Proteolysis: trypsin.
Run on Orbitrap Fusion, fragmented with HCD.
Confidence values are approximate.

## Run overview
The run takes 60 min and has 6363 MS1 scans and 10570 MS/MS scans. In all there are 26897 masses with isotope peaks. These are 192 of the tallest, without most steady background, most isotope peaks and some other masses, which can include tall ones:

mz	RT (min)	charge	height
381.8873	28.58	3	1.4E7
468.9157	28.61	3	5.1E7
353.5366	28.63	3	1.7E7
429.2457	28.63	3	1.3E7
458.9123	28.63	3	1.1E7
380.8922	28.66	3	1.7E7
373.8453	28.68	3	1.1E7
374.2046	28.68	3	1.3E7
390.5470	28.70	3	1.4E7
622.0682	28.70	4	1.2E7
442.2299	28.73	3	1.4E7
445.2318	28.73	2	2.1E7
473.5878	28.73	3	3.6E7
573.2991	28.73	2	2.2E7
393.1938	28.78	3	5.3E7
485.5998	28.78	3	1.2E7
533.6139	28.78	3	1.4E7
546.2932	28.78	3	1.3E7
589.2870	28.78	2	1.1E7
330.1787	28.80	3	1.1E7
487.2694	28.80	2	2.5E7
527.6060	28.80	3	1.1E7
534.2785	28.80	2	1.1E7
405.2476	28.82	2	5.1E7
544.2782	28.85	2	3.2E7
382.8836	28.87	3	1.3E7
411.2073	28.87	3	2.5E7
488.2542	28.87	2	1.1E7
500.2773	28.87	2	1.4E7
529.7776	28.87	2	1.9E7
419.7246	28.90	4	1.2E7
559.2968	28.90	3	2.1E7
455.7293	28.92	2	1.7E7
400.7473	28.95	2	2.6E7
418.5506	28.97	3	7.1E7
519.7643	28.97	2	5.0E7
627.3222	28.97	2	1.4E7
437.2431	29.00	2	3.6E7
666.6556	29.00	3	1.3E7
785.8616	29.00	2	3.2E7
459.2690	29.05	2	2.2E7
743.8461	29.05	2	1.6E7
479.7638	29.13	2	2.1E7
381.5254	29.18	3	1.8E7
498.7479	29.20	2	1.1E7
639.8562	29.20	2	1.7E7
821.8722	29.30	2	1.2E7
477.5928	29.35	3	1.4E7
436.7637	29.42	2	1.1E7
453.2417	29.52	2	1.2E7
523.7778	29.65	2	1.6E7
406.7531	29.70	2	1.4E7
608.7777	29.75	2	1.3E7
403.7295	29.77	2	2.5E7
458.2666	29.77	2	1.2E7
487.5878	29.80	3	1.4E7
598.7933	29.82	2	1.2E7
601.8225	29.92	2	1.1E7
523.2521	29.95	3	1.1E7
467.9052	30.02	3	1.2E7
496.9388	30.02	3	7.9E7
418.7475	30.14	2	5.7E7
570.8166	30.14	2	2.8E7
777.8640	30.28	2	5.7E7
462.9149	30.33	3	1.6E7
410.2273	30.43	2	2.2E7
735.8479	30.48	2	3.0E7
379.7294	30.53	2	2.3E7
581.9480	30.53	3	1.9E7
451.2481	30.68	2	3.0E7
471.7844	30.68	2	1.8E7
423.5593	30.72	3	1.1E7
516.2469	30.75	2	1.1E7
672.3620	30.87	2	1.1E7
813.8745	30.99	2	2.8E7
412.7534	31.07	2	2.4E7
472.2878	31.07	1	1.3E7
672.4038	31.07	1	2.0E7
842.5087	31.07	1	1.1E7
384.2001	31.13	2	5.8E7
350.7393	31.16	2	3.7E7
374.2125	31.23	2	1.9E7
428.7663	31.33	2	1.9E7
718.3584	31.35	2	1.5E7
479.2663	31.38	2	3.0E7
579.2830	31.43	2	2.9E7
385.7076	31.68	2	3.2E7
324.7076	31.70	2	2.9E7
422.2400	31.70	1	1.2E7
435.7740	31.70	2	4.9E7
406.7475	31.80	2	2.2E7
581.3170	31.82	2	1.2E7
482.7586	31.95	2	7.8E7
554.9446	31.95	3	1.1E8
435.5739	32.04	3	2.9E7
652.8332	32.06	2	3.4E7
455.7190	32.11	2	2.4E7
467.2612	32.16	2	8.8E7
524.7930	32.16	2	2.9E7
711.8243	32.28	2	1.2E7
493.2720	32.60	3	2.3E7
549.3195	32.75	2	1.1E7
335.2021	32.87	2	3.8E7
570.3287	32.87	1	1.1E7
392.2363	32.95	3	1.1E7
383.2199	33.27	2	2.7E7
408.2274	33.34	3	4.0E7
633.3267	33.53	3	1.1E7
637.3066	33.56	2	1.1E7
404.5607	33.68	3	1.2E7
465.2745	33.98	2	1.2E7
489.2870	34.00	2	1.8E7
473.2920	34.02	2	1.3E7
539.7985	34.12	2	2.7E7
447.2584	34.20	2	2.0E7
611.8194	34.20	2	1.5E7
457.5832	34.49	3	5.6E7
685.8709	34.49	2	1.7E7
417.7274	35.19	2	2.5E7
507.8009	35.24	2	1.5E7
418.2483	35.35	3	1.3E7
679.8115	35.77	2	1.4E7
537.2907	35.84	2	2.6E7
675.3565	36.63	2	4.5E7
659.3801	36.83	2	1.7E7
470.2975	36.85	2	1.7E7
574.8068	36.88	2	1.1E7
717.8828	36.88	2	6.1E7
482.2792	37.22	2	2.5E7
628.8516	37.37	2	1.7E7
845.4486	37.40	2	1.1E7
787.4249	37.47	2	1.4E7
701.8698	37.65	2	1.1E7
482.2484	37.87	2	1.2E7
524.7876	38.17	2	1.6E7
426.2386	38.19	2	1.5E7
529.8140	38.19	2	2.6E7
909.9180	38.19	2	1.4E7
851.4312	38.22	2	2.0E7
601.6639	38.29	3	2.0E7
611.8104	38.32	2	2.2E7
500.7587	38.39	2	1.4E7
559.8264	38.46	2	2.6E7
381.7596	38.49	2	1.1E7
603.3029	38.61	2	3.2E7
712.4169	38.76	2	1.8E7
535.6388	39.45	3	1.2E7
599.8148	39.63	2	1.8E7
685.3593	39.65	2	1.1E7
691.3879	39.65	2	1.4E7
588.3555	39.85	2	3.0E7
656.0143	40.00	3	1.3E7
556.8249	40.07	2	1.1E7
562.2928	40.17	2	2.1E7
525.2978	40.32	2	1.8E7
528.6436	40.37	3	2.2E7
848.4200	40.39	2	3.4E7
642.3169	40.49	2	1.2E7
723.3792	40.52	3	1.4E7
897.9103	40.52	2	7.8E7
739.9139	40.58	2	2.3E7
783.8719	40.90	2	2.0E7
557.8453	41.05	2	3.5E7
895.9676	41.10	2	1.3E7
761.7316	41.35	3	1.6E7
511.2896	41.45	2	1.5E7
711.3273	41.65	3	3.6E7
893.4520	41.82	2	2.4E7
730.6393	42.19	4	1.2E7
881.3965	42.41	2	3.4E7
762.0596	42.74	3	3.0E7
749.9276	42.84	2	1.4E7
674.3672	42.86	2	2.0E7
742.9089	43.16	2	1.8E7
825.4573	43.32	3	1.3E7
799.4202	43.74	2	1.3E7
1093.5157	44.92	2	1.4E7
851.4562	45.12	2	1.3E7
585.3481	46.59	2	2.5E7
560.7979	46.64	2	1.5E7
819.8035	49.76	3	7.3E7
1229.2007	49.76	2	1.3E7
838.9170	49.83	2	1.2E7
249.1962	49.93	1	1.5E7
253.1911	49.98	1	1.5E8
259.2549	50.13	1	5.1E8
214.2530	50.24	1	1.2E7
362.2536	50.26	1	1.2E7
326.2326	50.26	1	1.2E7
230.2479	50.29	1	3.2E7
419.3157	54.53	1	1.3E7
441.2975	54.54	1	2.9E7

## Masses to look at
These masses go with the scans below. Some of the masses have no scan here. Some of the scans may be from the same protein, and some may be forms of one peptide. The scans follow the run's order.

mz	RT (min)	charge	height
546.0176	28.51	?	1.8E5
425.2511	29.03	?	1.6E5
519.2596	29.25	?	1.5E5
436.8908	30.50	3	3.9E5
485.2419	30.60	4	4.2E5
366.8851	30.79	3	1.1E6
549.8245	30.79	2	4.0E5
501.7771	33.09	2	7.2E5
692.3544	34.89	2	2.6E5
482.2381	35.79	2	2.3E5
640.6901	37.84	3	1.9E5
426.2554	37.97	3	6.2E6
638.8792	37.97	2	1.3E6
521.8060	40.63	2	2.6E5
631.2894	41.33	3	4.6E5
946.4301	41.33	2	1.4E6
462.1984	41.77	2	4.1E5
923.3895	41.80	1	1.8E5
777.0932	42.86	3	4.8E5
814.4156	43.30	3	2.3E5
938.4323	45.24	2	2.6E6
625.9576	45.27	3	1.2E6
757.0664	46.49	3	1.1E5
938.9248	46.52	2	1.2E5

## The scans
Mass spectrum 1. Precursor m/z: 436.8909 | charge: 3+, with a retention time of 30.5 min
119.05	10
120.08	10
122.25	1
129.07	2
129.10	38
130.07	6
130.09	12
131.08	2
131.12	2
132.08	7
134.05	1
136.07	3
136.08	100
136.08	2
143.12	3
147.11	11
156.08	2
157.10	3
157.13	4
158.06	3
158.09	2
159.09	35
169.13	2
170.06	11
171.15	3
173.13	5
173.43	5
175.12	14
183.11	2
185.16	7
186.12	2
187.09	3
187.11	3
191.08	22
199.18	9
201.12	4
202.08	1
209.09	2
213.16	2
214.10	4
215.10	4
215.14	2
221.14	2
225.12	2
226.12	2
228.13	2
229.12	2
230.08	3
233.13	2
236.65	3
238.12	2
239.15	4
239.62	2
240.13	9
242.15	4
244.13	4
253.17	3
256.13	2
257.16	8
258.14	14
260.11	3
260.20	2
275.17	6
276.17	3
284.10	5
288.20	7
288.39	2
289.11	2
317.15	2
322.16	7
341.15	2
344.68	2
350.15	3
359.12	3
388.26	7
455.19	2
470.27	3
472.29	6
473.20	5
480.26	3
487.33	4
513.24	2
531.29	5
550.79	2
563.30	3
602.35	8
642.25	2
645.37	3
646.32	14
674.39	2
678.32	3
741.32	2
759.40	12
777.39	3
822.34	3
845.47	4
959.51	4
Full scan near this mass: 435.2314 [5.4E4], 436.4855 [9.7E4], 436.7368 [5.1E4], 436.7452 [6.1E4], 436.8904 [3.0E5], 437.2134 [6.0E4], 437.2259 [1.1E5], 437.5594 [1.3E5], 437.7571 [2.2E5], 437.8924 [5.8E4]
What each peak is:
ion	m/z
imm Y	136.08
y1-H2O	129.10
imm W	159.09
y2-NH3	258.14
y1-NH3	130.09
y1	147.11
y2-H2O	257.16
y5	602.35
a2	322.16
y3	388.26
y2	275.17
internal NDKD	473.20
y4	487.33
y7	845.47
y8	959.51
b2	350.15
b6	822.34
y8 2+	480.26
Peptide: YWNDKDVLQK
Reliability: 99%

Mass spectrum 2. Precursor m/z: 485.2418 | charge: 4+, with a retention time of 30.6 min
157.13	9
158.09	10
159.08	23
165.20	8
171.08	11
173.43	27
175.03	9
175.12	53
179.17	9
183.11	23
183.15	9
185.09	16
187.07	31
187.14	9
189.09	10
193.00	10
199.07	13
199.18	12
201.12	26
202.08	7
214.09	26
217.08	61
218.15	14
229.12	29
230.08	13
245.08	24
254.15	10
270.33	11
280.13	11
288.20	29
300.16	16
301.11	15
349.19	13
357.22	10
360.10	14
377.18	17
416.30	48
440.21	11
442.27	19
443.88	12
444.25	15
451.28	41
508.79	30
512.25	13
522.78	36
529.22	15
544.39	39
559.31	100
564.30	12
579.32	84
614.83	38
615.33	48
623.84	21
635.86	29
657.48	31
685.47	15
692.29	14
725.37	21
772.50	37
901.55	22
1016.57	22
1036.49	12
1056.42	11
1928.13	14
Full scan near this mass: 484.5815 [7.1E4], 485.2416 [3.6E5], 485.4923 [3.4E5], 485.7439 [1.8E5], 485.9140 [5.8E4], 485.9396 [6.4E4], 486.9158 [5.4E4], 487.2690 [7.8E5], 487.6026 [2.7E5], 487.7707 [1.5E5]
What each peak is:
ion	m/z
y9 2+	559.31
internal TD	217.08
y1	175.12
y3	416.30
y10-H2O 2+ 13C	615.33
y7 2+	451.28
y4	544.39
y10-H2O 2+	614.83
y6	772.50
internal DA	187.07
y5	657.48
y8 2+	508.79
b2	229.12
y2	288.20
a2	201.12
internal DE	245.08
internal DA-CO	159.08
y7	901.55
y8	1016.57
y10 2+	623.84
y7-H2O 2+	442.27
b3	300.16
internal ADN	301.11
b5	529.22
internal DED	360.10
b6	692.29
internal TD-H2O	199.07
internal DN	230.08
internal TD-CO	189.09
internal DLK	357.22
y1-NH3	158.09
Peptide: LDADNYETDEDLKKIR
Reliability: 99%

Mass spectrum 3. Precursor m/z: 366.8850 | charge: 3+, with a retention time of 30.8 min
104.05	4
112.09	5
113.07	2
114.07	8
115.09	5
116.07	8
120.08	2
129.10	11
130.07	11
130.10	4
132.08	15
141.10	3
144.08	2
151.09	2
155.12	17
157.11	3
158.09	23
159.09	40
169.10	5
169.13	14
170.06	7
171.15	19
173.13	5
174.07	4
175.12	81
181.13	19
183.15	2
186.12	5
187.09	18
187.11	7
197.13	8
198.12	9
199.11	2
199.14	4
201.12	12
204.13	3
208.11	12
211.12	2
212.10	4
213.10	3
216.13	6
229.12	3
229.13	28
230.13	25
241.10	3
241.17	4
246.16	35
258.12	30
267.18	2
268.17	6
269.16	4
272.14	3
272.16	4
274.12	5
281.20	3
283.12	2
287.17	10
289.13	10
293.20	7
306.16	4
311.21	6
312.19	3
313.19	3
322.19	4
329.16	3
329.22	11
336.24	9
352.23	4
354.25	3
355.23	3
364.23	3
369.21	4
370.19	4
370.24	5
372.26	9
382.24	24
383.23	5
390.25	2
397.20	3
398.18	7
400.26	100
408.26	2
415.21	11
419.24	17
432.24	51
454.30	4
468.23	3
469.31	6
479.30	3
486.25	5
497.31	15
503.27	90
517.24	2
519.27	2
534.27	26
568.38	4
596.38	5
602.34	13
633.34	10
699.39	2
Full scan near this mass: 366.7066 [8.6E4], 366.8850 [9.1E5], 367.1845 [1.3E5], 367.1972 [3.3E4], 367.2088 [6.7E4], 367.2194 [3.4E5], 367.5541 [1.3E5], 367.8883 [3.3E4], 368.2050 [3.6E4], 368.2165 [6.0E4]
What each peak is:
ion	m/z
b4	400.26
y4	503.27
y1	175.12
y3	432.24
imm W	159.09
y2	246.16
internal AW	258.12
y2-NH3	229.13
internal AW-CO	230.13
b4-H2O	382.24
y1-NH3	158.09
b5	497.31
internal PV-CO	169.13
y5	602.34
y3-NH3 2+	208.11
internal SI	201.12
y3-NH3	415.21
b3	329.22
a4	372.26
b2-H2O	198.12
internal PV	197.13
a5	469.31
internal APV	268.17
b2	216.13
b3-H2O	311.21
b6	596.38
internal AP	169.10
internal SI-CO	173.13
b4-NH3	383.23
y4-NH3	486.25
imm R-NH3	112.09
internal SIAP	369.21
internal SIA	272.16
a6	568.38
internal AWA	329.16
b5-H2O	479.30
y1-H2O	157.11
internal AP-CO	141.10
b3-NH3	312.19
y6	699.39
b2-NH3	199.11
Peptide: KSIAPVAWAR
Reliability: 99%

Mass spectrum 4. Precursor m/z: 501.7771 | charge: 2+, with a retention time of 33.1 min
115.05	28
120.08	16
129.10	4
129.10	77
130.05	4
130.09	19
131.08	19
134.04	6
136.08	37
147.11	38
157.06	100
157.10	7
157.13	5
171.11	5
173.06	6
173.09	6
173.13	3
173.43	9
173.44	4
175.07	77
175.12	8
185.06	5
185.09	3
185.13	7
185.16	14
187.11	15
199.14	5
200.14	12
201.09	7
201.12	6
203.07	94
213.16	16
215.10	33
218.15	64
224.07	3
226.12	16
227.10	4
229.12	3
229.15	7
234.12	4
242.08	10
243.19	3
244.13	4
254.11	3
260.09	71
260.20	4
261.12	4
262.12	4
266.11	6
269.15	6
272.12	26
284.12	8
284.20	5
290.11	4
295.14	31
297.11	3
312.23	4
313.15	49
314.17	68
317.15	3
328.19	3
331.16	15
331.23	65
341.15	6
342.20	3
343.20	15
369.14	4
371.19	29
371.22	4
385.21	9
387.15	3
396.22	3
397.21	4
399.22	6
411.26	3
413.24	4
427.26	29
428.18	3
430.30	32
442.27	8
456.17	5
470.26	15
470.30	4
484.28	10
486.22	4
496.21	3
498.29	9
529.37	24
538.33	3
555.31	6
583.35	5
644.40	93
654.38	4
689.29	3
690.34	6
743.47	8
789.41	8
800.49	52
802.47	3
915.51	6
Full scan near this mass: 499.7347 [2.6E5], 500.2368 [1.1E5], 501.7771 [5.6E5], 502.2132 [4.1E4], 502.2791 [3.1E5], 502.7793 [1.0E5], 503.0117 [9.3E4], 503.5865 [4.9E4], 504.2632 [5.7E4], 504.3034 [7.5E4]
What each peak is:
ion	m/z
b2	203.07
y6	644.40
y1-H2O	129.10
a2	175.07
b3	260.09
internal VDV	314.17
y3	331.23
y2	218.15
y8	800.49
y1	147.11
internal VD	215.10
y4	430.30
internal GVDV	371.19
internal DVVL	427.26
internal DGV	272.12
y5	529.37
y1-NH3	130.09
internal VL	213.16
internal VD-CO	187.11
internal VL-CO	185.16
y2-H2O	200.14
b3-H2O	242.08
y7	743.47
internal GV	157.10
internal LA	185.13
internal DG	173.06
y9	915.51
b4-H2O	341.15
y2-NH3	201.12
internal VV	199.14
b5-H2O	456.17
internal VLA	284.20
internal LA-CO	157.13
b2-H2O	185.06
internal VDVV	413.24
internal VVL	312.23
internal DGVD	387.15
Peptide: SDGVDVVLAK
Reliability: 99%

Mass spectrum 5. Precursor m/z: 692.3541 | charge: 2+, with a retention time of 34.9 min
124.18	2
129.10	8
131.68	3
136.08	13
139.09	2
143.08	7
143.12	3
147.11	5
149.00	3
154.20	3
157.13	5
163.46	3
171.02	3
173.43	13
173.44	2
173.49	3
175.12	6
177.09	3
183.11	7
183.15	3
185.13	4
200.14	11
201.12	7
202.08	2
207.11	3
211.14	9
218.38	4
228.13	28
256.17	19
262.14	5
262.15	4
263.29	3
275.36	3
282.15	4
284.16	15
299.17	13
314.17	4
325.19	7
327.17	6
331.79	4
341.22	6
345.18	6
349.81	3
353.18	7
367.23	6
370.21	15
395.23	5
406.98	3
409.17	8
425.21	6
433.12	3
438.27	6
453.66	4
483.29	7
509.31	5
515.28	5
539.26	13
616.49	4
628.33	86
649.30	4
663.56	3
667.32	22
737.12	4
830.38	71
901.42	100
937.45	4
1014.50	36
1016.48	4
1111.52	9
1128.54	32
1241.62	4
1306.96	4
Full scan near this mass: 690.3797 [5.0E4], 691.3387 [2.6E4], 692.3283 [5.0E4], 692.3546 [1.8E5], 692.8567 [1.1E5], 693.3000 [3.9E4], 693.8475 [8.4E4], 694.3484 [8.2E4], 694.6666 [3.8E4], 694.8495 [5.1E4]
What each peak is:
ion	m/z
y7	901.42
y6	830.38
y8	1014.50
y9	1128.54
internal LN	228.13
y5	667.32
b3	256.17
b4	370.21
internal ALN	299.17
imm Y	136.08
y4	539.26
internal LN-CO	200.14
y9-NH3	1111.52
b4-NH3	353.18
b2	143.08
b5	483.29
y3	425.21
internal LNL	341.22
y1	175.12
internal AL-CO	157.13
y10	1241.62
y5-H2O	649.30
internal AL	185.13
y2	262.15
Peptide: AALNLAYQNYSR
Reliability: 99%

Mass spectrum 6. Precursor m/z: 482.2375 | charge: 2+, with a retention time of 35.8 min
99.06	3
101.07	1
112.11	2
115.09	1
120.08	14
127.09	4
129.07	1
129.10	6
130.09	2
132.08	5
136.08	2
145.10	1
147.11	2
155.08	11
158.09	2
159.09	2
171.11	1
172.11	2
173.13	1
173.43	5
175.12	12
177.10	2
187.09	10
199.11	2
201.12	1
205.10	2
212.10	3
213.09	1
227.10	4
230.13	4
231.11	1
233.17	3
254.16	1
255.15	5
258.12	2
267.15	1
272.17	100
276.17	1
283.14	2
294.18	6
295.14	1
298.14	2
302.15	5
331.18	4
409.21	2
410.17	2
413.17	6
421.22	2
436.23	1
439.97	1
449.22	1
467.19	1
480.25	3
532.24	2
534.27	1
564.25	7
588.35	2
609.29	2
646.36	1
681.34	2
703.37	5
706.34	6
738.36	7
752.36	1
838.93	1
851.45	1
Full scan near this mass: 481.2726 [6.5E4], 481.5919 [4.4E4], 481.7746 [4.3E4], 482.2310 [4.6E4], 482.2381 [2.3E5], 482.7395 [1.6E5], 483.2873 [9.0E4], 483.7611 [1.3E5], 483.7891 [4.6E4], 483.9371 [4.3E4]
What each peak is:
ion	m/z
y2	272.17
imm F	120.08
y1	175.12
internal GP	155.08
y6	738.36
internal PGFFD	564.25
y2-NH3	255.15
internal PGF	302.15
internal GP-CO	127.09
internal GPG	212.10
y5	681.34
internal GF	205.10
y1-NH3	158.09
b4	283.14
internal GF-CO	177.10
internal FFD	410.17
internal PGFF	449.22
b2	129.07
a2	101.07
y2-H2O	254.16
internal FF	295.14
y4	534.27
internal FF-CO	267.15
internal DP	213.09
internal GFFD	467.19
Peptide: AGPGFFDPR
Reliability: 90%

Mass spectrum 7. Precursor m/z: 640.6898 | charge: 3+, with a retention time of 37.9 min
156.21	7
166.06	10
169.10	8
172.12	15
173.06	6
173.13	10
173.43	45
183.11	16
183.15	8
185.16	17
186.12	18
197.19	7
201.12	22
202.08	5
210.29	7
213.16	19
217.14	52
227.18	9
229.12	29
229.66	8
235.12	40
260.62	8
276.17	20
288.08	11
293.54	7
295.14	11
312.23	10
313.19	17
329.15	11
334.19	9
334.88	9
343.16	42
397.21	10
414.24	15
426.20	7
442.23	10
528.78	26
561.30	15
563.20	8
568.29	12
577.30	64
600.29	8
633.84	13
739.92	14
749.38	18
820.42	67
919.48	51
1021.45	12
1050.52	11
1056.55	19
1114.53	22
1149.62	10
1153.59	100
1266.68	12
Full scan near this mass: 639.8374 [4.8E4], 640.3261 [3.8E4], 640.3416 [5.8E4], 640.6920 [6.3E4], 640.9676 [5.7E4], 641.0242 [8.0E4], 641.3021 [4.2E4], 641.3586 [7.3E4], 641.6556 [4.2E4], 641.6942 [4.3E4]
What each peak is:
ion	m/z
y11	1153.59
y8	820.42
y11 2+	577.30
y9	919.48
b3	343.16
internal PH	235.12
b2	229.12
y10 2+	528.78
a2	201.12
y2	276.17
internal VL	213.16
y10	1056.55
y7	749.38
internal VL-CO	185.16
internal NVV	313.19
a4	414.24
y14 2+	739.92
y12 2+	633.84
y12	1266.68
y11-H2O 2+	568.29
internal DNV	329.15
internal VVL	312.23
b4	442.23
internal PHV	334.19
internal LL	227.18
Peptide: LDNVVLLPHVASGTVETR
Reliability: 98%

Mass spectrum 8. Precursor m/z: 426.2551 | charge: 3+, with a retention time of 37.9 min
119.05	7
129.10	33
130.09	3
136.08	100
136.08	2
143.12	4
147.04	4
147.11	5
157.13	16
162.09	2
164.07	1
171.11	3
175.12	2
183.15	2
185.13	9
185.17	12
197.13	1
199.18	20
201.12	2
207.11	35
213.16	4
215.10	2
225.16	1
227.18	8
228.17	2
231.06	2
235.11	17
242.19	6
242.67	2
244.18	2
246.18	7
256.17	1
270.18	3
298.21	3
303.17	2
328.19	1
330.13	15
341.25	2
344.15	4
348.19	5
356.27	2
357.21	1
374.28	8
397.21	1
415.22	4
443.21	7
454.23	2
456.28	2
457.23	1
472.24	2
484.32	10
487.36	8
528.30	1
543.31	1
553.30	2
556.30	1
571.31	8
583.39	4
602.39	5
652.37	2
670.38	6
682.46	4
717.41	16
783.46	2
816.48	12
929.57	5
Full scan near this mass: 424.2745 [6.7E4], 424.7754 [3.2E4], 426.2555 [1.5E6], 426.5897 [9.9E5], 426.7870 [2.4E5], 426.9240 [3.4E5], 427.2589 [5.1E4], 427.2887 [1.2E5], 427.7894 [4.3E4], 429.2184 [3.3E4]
What each peak is:
ion	m/z
imm Y	136.08
a2	207.11
y1-H2O	129.10
internal LL-CO	199.18
b2	235.11
internal AL-CO	157.13
y6	717.41
internal VDD	330.13
y7	816.48
internal LV-CO	185.17
internal AL	185.13
y3	374.28
internal LL	227.18
y4	487.36
internal LVDD	443.21
y2	246.18
internal LK	242.19
b3	348.19
y5	602.39
y1	147.11
y8	929.57
internal LV	213.16
internal DDL	344.15
internal ALL	298.21
y1-NH3	130.09
y8-H2O 2+	456.28
internal DDLK	472.24
y2-H2O	228.17
internal DD	231.06
internal VD	215.10
y4 2+	244.18
y3-H2O	356.27
internal LKV	341.25
internal DLK	357.21
internal LVD	328.19
Peptide: YALLVDDLKVK
Reliability: 99%

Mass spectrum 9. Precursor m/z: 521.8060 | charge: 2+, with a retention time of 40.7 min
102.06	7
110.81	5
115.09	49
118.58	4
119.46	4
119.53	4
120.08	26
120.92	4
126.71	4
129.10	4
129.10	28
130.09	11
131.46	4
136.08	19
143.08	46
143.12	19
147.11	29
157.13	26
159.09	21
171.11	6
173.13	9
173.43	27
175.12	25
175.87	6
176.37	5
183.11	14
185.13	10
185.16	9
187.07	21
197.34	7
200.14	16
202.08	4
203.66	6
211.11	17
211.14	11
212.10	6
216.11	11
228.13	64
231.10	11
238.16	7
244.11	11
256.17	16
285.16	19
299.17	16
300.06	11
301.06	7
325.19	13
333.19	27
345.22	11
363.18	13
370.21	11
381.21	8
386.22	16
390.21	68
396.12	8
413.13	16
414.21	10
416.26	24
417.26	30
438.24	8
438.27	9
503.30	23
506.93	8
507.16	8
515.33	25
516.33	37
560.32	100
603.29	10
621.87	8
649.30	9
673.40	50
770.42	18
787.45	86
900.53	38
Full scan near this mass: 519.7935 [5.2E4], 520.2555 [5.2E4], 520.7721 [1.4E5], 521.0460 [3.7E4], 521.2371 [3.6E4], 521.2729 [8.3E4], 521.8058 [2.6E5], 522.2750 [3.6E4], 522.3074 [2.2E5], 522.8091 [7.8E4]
What each peak is:
ion	m/z
y5	560.32
y7	787.45
y3	390.21
internal LN	228.13
y6	673.40
a2	115.09
b2	143.08
y8	900.53
y1	147.11
y1-H2O	129.10
y2	333.19
internal AL-CO	157.13
y4	503.30
imm W	159.09
internal IG-CO	143.12
internal NIG	285.16
y7-NH3	770.42
internal LN-CO	200.14
b3	256.17
internal ALN	299.17
b4	370.21
internal GW	244.11
internal GW-CO	216.11
y1-NH3	130.09
internal GIGW	414.21
internal AL	185.13
b3-H2O	238.16
internal IG	171.11
Peptide: AALNIGIGWK
Reliability: 99%

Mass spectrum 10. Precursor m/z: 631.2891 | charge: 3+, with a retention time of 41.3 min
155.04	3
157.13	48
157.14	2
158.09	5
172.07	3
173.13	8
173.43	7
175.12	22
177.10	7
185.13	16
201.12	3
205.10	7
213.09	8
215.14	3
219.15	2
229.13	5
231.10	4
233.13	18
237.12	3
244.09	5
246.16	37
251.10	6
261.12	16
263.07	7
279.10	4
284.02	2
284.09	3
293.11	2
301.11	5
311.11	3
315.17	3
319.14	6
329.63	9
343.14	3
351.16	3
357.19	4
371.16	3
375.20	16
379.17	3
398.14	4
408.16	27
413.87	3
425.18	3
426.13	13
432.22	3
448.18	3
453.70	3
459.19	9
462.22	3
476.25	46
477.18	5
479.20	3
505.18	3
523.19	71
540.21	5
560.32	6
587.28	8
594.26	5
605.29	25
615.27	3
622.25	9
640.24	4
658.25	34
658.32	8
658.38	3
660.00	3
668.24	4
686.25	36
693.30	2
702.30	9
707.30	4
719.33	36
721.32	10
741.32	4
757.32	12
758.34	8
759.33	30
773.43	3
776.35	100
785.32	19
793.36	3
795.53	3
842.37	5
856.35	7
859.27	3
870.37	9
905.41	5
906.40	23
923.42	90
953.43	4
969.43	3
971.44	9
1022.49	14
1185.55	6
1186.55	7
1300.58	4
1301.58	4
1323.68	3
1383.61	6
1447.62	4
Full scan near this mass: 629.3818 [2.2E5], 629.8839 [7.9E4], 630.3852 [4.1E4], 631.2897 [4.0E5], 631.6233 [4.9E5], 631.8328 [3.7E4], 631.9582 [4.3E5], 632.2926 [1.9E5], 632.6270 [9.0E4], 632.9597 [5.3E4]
What each peak is:
ion	m/z
y7	776.35
y8	923.42
internal PYM[Oxidation]D	523.19
a2	157.13
y4	476.25
y2	246.16
internal PYM[Oxidation]DY	686.25
y6	719.33
y7-NH3	759.33
internal PYM[Oxidation]	408.16
y5	605.29
y8-NH3	906.40
y1	175.12
internal PYM[Oxidation]DYV	785.32
internal PY-CO	233.13
y3	375.20
b2	185.13
internal PY	261.12
y9	1022.49
internal YM[Oxidation]D	426.13
b7	870.37
y6-NH3	702.30
y7-H2O	758.34
internal ET-H2O	213.09
y5-H2O	587.28
internal FG	205.10
internal M[Oxidation]D	263.07
y10 13C	1186.55
internal FG-CO	177.10
internal FGN	319.14
y10	1185.55
y12-CH4SO	1383.61
internal DY-CO	251.10
internal NE	244.09
internal GNE	301.11
a7	842.37
y2-NH3	229.13
y8-H2O	905.41
y1-NH3	158.09
internal ET	231.10
b6	707.30
y3-H2O	357.19
y11 13C	1301.58
y11	1300.58
internal DY	279.10
y12	1447.62
internal GN	172.07
b8	969.43
internal FGNE	448.18
y8-NH3 2+	453.70
y8 2+	462.22
y6-H2O 2+	351.16
internal YM[Oxidation]	311.11
Peptide: ALPYM[Oxidation]DYVFGNETEAR
Reliability: 99%

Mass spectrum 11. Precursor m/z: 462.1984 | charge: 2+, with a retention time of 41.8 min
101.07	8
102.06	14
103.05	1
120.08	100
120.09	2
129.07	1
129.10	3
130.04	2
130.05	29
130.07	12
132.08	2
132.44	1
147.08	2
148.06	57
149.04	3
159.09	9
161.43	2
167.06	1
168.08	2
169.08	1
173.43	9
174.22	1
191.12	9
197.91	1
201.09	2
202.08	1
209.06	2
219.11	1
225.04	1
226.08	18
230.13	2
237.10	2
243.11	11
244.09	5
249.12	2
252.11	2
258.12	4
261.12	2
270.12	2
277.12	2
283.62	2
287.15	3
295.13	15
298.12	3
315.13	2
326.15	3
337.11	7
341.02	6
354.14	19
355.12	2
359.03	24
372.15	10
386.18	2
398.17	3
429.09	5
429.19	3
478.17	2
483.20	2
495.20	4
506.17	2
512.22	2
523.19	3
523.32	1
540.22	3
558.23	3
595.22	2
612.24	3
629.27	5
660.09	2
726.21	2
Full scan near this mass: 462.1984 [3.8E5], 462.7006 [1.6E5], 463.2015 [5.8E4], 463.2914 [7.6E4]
What each peak is:
ion	m/z
imm F	120.08
y1	148.06
y1-H2O	130.05
b3-H2O	354.14
b2-H2O	226.08
y2	295.13
a1	102.06
internal NQ	243.11
b3	372.15
imm W	159.09
internal AF-CO	191.12
imm Q	101.07
b2	244.09
b5	629.27
internal WA	258.12
b4-H2O	540.22
internal NQW	429.19
b4	558.23
b5-NH3	612.24
internal QWA	386.18
y2-H2O	277.12
internal WA-CO	230.13
b3-NH3	355.12
internal AF	219.11
Peptide: ENQWAFE
Reliability: 98%

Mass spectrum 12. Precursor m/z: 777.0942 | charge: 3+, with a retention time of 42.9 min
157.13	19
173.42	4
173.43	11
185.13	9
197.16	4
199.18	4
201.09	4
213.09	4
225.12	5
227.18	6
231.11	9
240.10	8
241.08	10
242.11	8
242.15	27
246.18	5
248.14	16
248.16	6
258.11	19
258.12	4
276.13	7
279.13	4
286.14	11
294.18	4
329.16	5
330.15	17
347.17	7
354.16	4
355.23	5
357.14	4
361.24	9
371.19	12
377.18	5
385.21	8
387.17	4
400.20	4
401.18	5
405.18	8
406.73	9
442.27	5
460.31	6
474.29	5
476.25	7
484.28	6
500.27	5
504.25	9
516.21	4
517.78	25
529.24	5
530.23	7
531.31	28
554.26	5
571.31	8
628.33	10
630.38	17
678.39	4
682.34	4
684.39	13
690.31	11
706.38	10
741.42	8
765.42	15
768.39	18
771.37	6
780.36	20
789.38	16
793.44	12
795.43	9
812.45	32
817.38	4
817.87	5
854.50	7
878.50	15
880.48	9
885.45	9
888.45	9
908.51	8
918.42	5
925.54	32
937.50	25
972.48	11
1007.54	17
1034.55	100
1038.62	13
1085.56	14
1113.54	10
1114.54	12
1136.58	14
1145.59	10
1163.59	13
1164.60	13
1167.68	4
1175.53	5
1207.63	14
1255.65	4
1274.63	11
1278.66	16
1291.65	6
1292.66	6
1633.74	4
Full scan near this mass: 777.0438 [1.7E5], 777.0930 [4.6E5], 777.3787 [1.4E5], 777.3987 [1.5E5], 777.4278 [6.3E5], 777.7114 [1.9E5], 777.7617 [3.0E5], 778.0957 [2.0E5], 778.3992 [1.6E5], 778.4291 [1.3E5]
What each peak is:
ion	m/z
y10	1034.55
b8	925.54
b7	812.45
y5	531.31
y9	937.50
y10 2+	517.78
a2	157.13
y6	630.38
b9	1038.62
b6	684.39
y11 13C	1164.60
y11	1163.59
y7	793.44
internal ELQ	371.19
y12-NH3	1274.63
internal VGE	286.14
y11-H2O	1145.59
b2	185.13
b7 2+	406.73
internal PGSYV	504.25
y8	880.48
b5	571.31
internal PGS	242.11
internal VGEV	385.21
internal PGSY	405.18
b8-NH3	908.51
y12 13C	1292.66
internal ELQL	484.28
y12	1291.65
internal LQL	355.23
y4	474.29
internal LKEE	500.27
b4	442.27
y2	246.18
Peptide: ALKEELQLLQEPGSYVGEVVK
Reliability: 99%

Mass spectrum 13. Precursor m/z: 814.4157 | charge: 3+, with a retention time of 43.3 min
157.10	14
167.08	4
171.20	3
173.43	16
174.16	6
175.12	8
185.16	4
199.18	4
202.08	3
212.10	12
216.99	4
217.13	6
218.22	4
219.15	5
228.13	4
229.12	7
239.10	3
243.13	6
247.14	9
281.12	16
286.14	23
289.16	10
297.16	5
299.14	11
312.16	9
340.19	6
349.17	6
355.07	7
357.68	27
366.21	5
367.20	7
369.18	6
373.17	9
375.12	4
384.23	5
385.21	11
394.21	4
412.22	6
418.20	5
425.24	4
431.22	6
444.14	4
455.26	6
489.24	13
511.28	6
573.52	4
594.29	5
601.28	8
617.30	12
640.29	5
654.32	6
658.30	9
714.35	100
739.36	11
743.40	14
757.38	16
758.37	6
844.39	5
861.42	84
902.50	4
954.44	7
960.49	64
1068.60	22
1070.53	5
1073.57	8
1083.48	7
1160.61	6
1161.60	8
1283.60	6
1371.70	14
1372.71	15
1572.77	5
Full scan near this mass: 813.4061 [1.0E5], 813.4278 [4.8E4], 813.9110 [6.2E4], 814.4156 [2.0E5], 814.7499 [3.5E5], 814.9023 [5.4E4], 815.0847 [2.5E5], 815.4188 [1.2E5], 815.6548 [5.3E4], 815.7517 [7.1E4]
What each peak is:
ion	m/z
y6	714.35
y7	861.42
y8	960.49
y6 2+	357.68
b3	286.14
b8	757.38
internal PNS-H2O	281.12
y12 13C	1372.71
y12	1371.70
b2	157.10
y4	489.24
internal PN	212.10
y5	617.30
b8-H2O	739.36
b4	385.21
internal PNS	299.14
y2	289.16
internal VTDG	373.17
b7	658.30
internal VF	247.14
y1	175.12
y9	1073.57
b6	601.28
y10 13C	1161.60
internal VE	229.12
b4-H2O	367.20
y10	1160.61
internal IE	243.13
y6-NH3 2+	349.17
internal PNSIV	511.28
y7 2+	431.22
internal PNSI	412.22
b7-H2O	640.29
y7-NH3	844.39
internal PQA	297.16
b11	1070.53
internal VF-CO	219.15
y3	418.20
Peptide: GVEVTDGVIEAPNSIVFPQAENR
Reliability: 99%

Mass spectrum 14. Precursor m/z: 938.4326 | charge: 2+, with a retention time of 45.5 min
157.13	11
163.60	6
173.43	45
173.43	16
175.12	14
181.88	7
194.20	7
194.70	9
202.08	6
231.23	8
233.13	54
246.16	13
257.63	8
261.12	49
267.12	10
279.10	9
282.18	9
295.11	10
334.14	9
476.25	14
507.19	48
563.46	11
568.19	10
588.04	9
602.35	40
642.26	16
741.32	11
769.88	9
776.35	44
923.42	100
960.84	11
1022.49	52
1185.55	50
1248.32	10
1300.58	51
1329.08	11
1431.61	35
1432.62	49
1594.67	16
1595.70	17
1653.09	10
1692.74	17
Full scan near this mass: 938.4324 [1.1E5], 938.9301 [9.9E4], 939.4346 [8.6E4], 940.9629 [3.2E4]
Compared with scan 10, the neutral mass is about 15.99 Da lighter. Recurring here: that scan's y1, y2, y4, y7, y8, y9, y10 and y11. Shifted by that mass: that scan's y12 to 1431.61.
What each peak is:
ion	m/z
y8	923.42
internal PY-CO	233.13
y9	1022.49
y11	1300.58
y10	1185.55
internal PY	261.12
y12 13C	1432.62
internal PYMD	507.19
y7	776.35
y12	1431.61
y13	1594.67
y1	175.12
y4	476.25
y2	246.16
a2	157.13
b3	282.18
internal DY	279.10
Peptide: ALPYMDYVFGNETEAR
Reliability: 99%

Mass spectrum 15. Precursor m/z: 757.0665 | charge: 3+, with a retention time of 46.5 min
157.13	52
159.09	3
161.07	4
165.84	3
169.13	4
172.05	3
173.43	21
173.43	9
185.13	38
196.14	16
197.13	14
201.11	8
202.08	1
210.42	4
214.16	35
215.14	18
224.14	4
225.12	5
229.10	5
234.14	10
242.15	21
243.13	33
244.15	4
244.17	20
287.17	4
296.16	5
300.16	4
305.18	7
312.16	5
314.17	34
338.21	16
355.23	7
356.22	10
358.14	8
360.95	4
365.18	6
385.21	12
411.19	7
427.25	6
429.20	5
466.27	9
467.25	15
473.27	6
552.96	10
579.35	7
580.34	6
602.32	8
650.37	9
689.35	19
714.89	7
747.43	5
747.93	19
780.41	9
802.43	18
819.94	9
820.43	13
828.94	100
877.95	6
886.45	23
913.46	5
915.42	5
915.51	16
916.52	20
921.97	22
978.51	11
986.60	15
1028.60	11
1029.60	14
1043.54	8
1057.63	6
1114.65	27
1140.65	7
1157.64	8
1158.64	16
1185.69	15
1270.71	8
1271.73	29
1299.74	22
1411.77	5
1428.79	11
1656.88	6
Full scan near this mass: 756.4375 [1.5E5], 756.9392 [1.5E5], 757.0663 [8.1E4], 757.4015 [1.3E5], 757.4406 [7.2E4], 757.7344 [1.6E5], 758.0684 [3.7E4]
What each peak is:
ion	m/z
y16 2+	828.94
a2	157.13
b2	185.13
b3	314.17
internal IE	243.13
y11	1114.65
y17 2+	886.45
y13	1299.74
y18 2+	921.97
internal IE-CO	215.14
internal IEL-H2O	338.21
y9	986.60
y12	1185.69
y16-NH3 2+	820.43
y14	1428.79
y19 2+	978.51
y2	234.14
internal IEL	356.22
y15 2+	780.41
y16-H2O 2+	819.94
y13 2+	650.37
internal PME	358.14
internal PM-CO	201.11
y14 2+	714.89
y3	305.18
b4	427.25
y10	1057.63
y17-NH3 2+	877.95
y16	1656.88
internal IE-H2O	225.12
internal ELAD	429.20
b3-H2O	296.16
internal PM	229.10
y18-NH3 2+	913.46
y3-H2O	287.17
internal LAD	300.16
Peptide: AIELADPMENAGAALIREVASK
Reliability: 99%

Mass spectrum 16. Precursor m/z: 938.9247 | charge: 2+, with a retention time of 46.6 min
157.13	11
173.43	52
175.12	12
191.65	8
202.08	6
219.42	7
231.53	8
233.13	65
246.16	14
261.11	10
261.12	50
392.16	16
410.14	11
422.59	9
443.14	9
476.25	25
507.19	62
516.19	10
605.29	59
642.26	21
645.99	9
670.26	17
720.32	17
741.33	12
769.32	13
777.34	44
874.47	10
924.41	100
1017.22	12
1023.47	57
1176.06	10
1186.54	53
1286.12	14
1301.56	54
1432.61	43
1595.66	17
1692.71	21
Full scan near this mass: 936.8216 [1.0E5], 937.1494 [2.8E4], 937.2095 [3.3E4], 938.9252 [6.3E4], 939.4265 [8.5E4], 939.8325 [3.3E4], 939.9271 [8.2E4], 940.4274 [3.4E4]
Compared with scan 14, the neutral mass is about 0.98 Da heavier. Shared peaks include that scan's y1, y2 and y4. Shifted by that mass: scan 14's y7 to 777.34, y8 to 924.41, y9 to 1023.47, y10 to 1186.54, y11 to 1301.56.
What each peak is:
ion	m/z
y8	924.41
internal PY-CO	233.13
internal PYMD	507.19
y5	605.29
y9	1023.47
y11	1301.56
y10	1186.54
internal PY	261.12
y7	777.34
y12	1432.61
y4	476.25
y14	1692.71
internal PYMDY	670.26
y13	1595.66
y6	720.32
internal PYM	392.16
y2	246.16
internal PYMDYV	769.32
y1	175.12
internal YMD	410.14
a2	157.13
Peptide: ALPYMDYVFGN[Deamidated]ETEAR
Reliability: 99%

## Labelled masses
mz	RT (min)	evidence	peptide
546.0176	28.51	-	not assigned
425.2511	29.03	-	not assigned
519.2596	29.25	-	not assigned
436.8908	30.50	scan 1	YWNDKDVLQK
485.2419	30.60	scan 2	LDADNYETDEDLKKIR
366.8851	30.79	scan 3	KSIAPVAWAR
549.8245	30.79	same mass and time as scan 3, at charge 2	KSIAPVAWAR
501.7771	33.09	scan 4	SDGVDVVLAK
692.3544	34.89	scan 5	AALNLAYQNYSR
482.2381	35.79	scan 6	AGPGFFDPR
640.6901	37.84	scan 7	LDNVVLLPHVASGTVETR
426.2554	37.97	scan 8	YALLVDDLKVK
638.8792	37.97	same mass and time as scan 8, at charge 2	YALLVDDLKVK
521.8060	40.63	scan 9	AALNIGIGWK
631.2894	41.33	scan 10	ALPYM[Oxidation]DYVFGNETEAR
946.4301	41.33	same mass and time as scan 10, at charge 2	ALPYM[Oxidation]DYVFGNETEAR
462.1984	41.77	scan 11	ENQWAFE
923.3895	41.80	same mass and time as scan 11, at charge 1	ENQWAFE
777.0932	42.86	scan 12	ALKEELQLLQEPGSYVGEVVK
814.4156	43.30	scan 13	GVEVTDGVIEAPNSIVFPQAENR
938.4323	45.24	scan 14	ALPYMDYVFGNETEAR
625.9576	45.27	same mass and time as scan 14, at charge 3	ALPYMDYVFGNETEAR
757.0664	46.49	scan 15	AIELADPMENAGAALIREVASK
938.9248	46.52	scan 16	ALPYMDYVFGN[Deamidated]ETEAR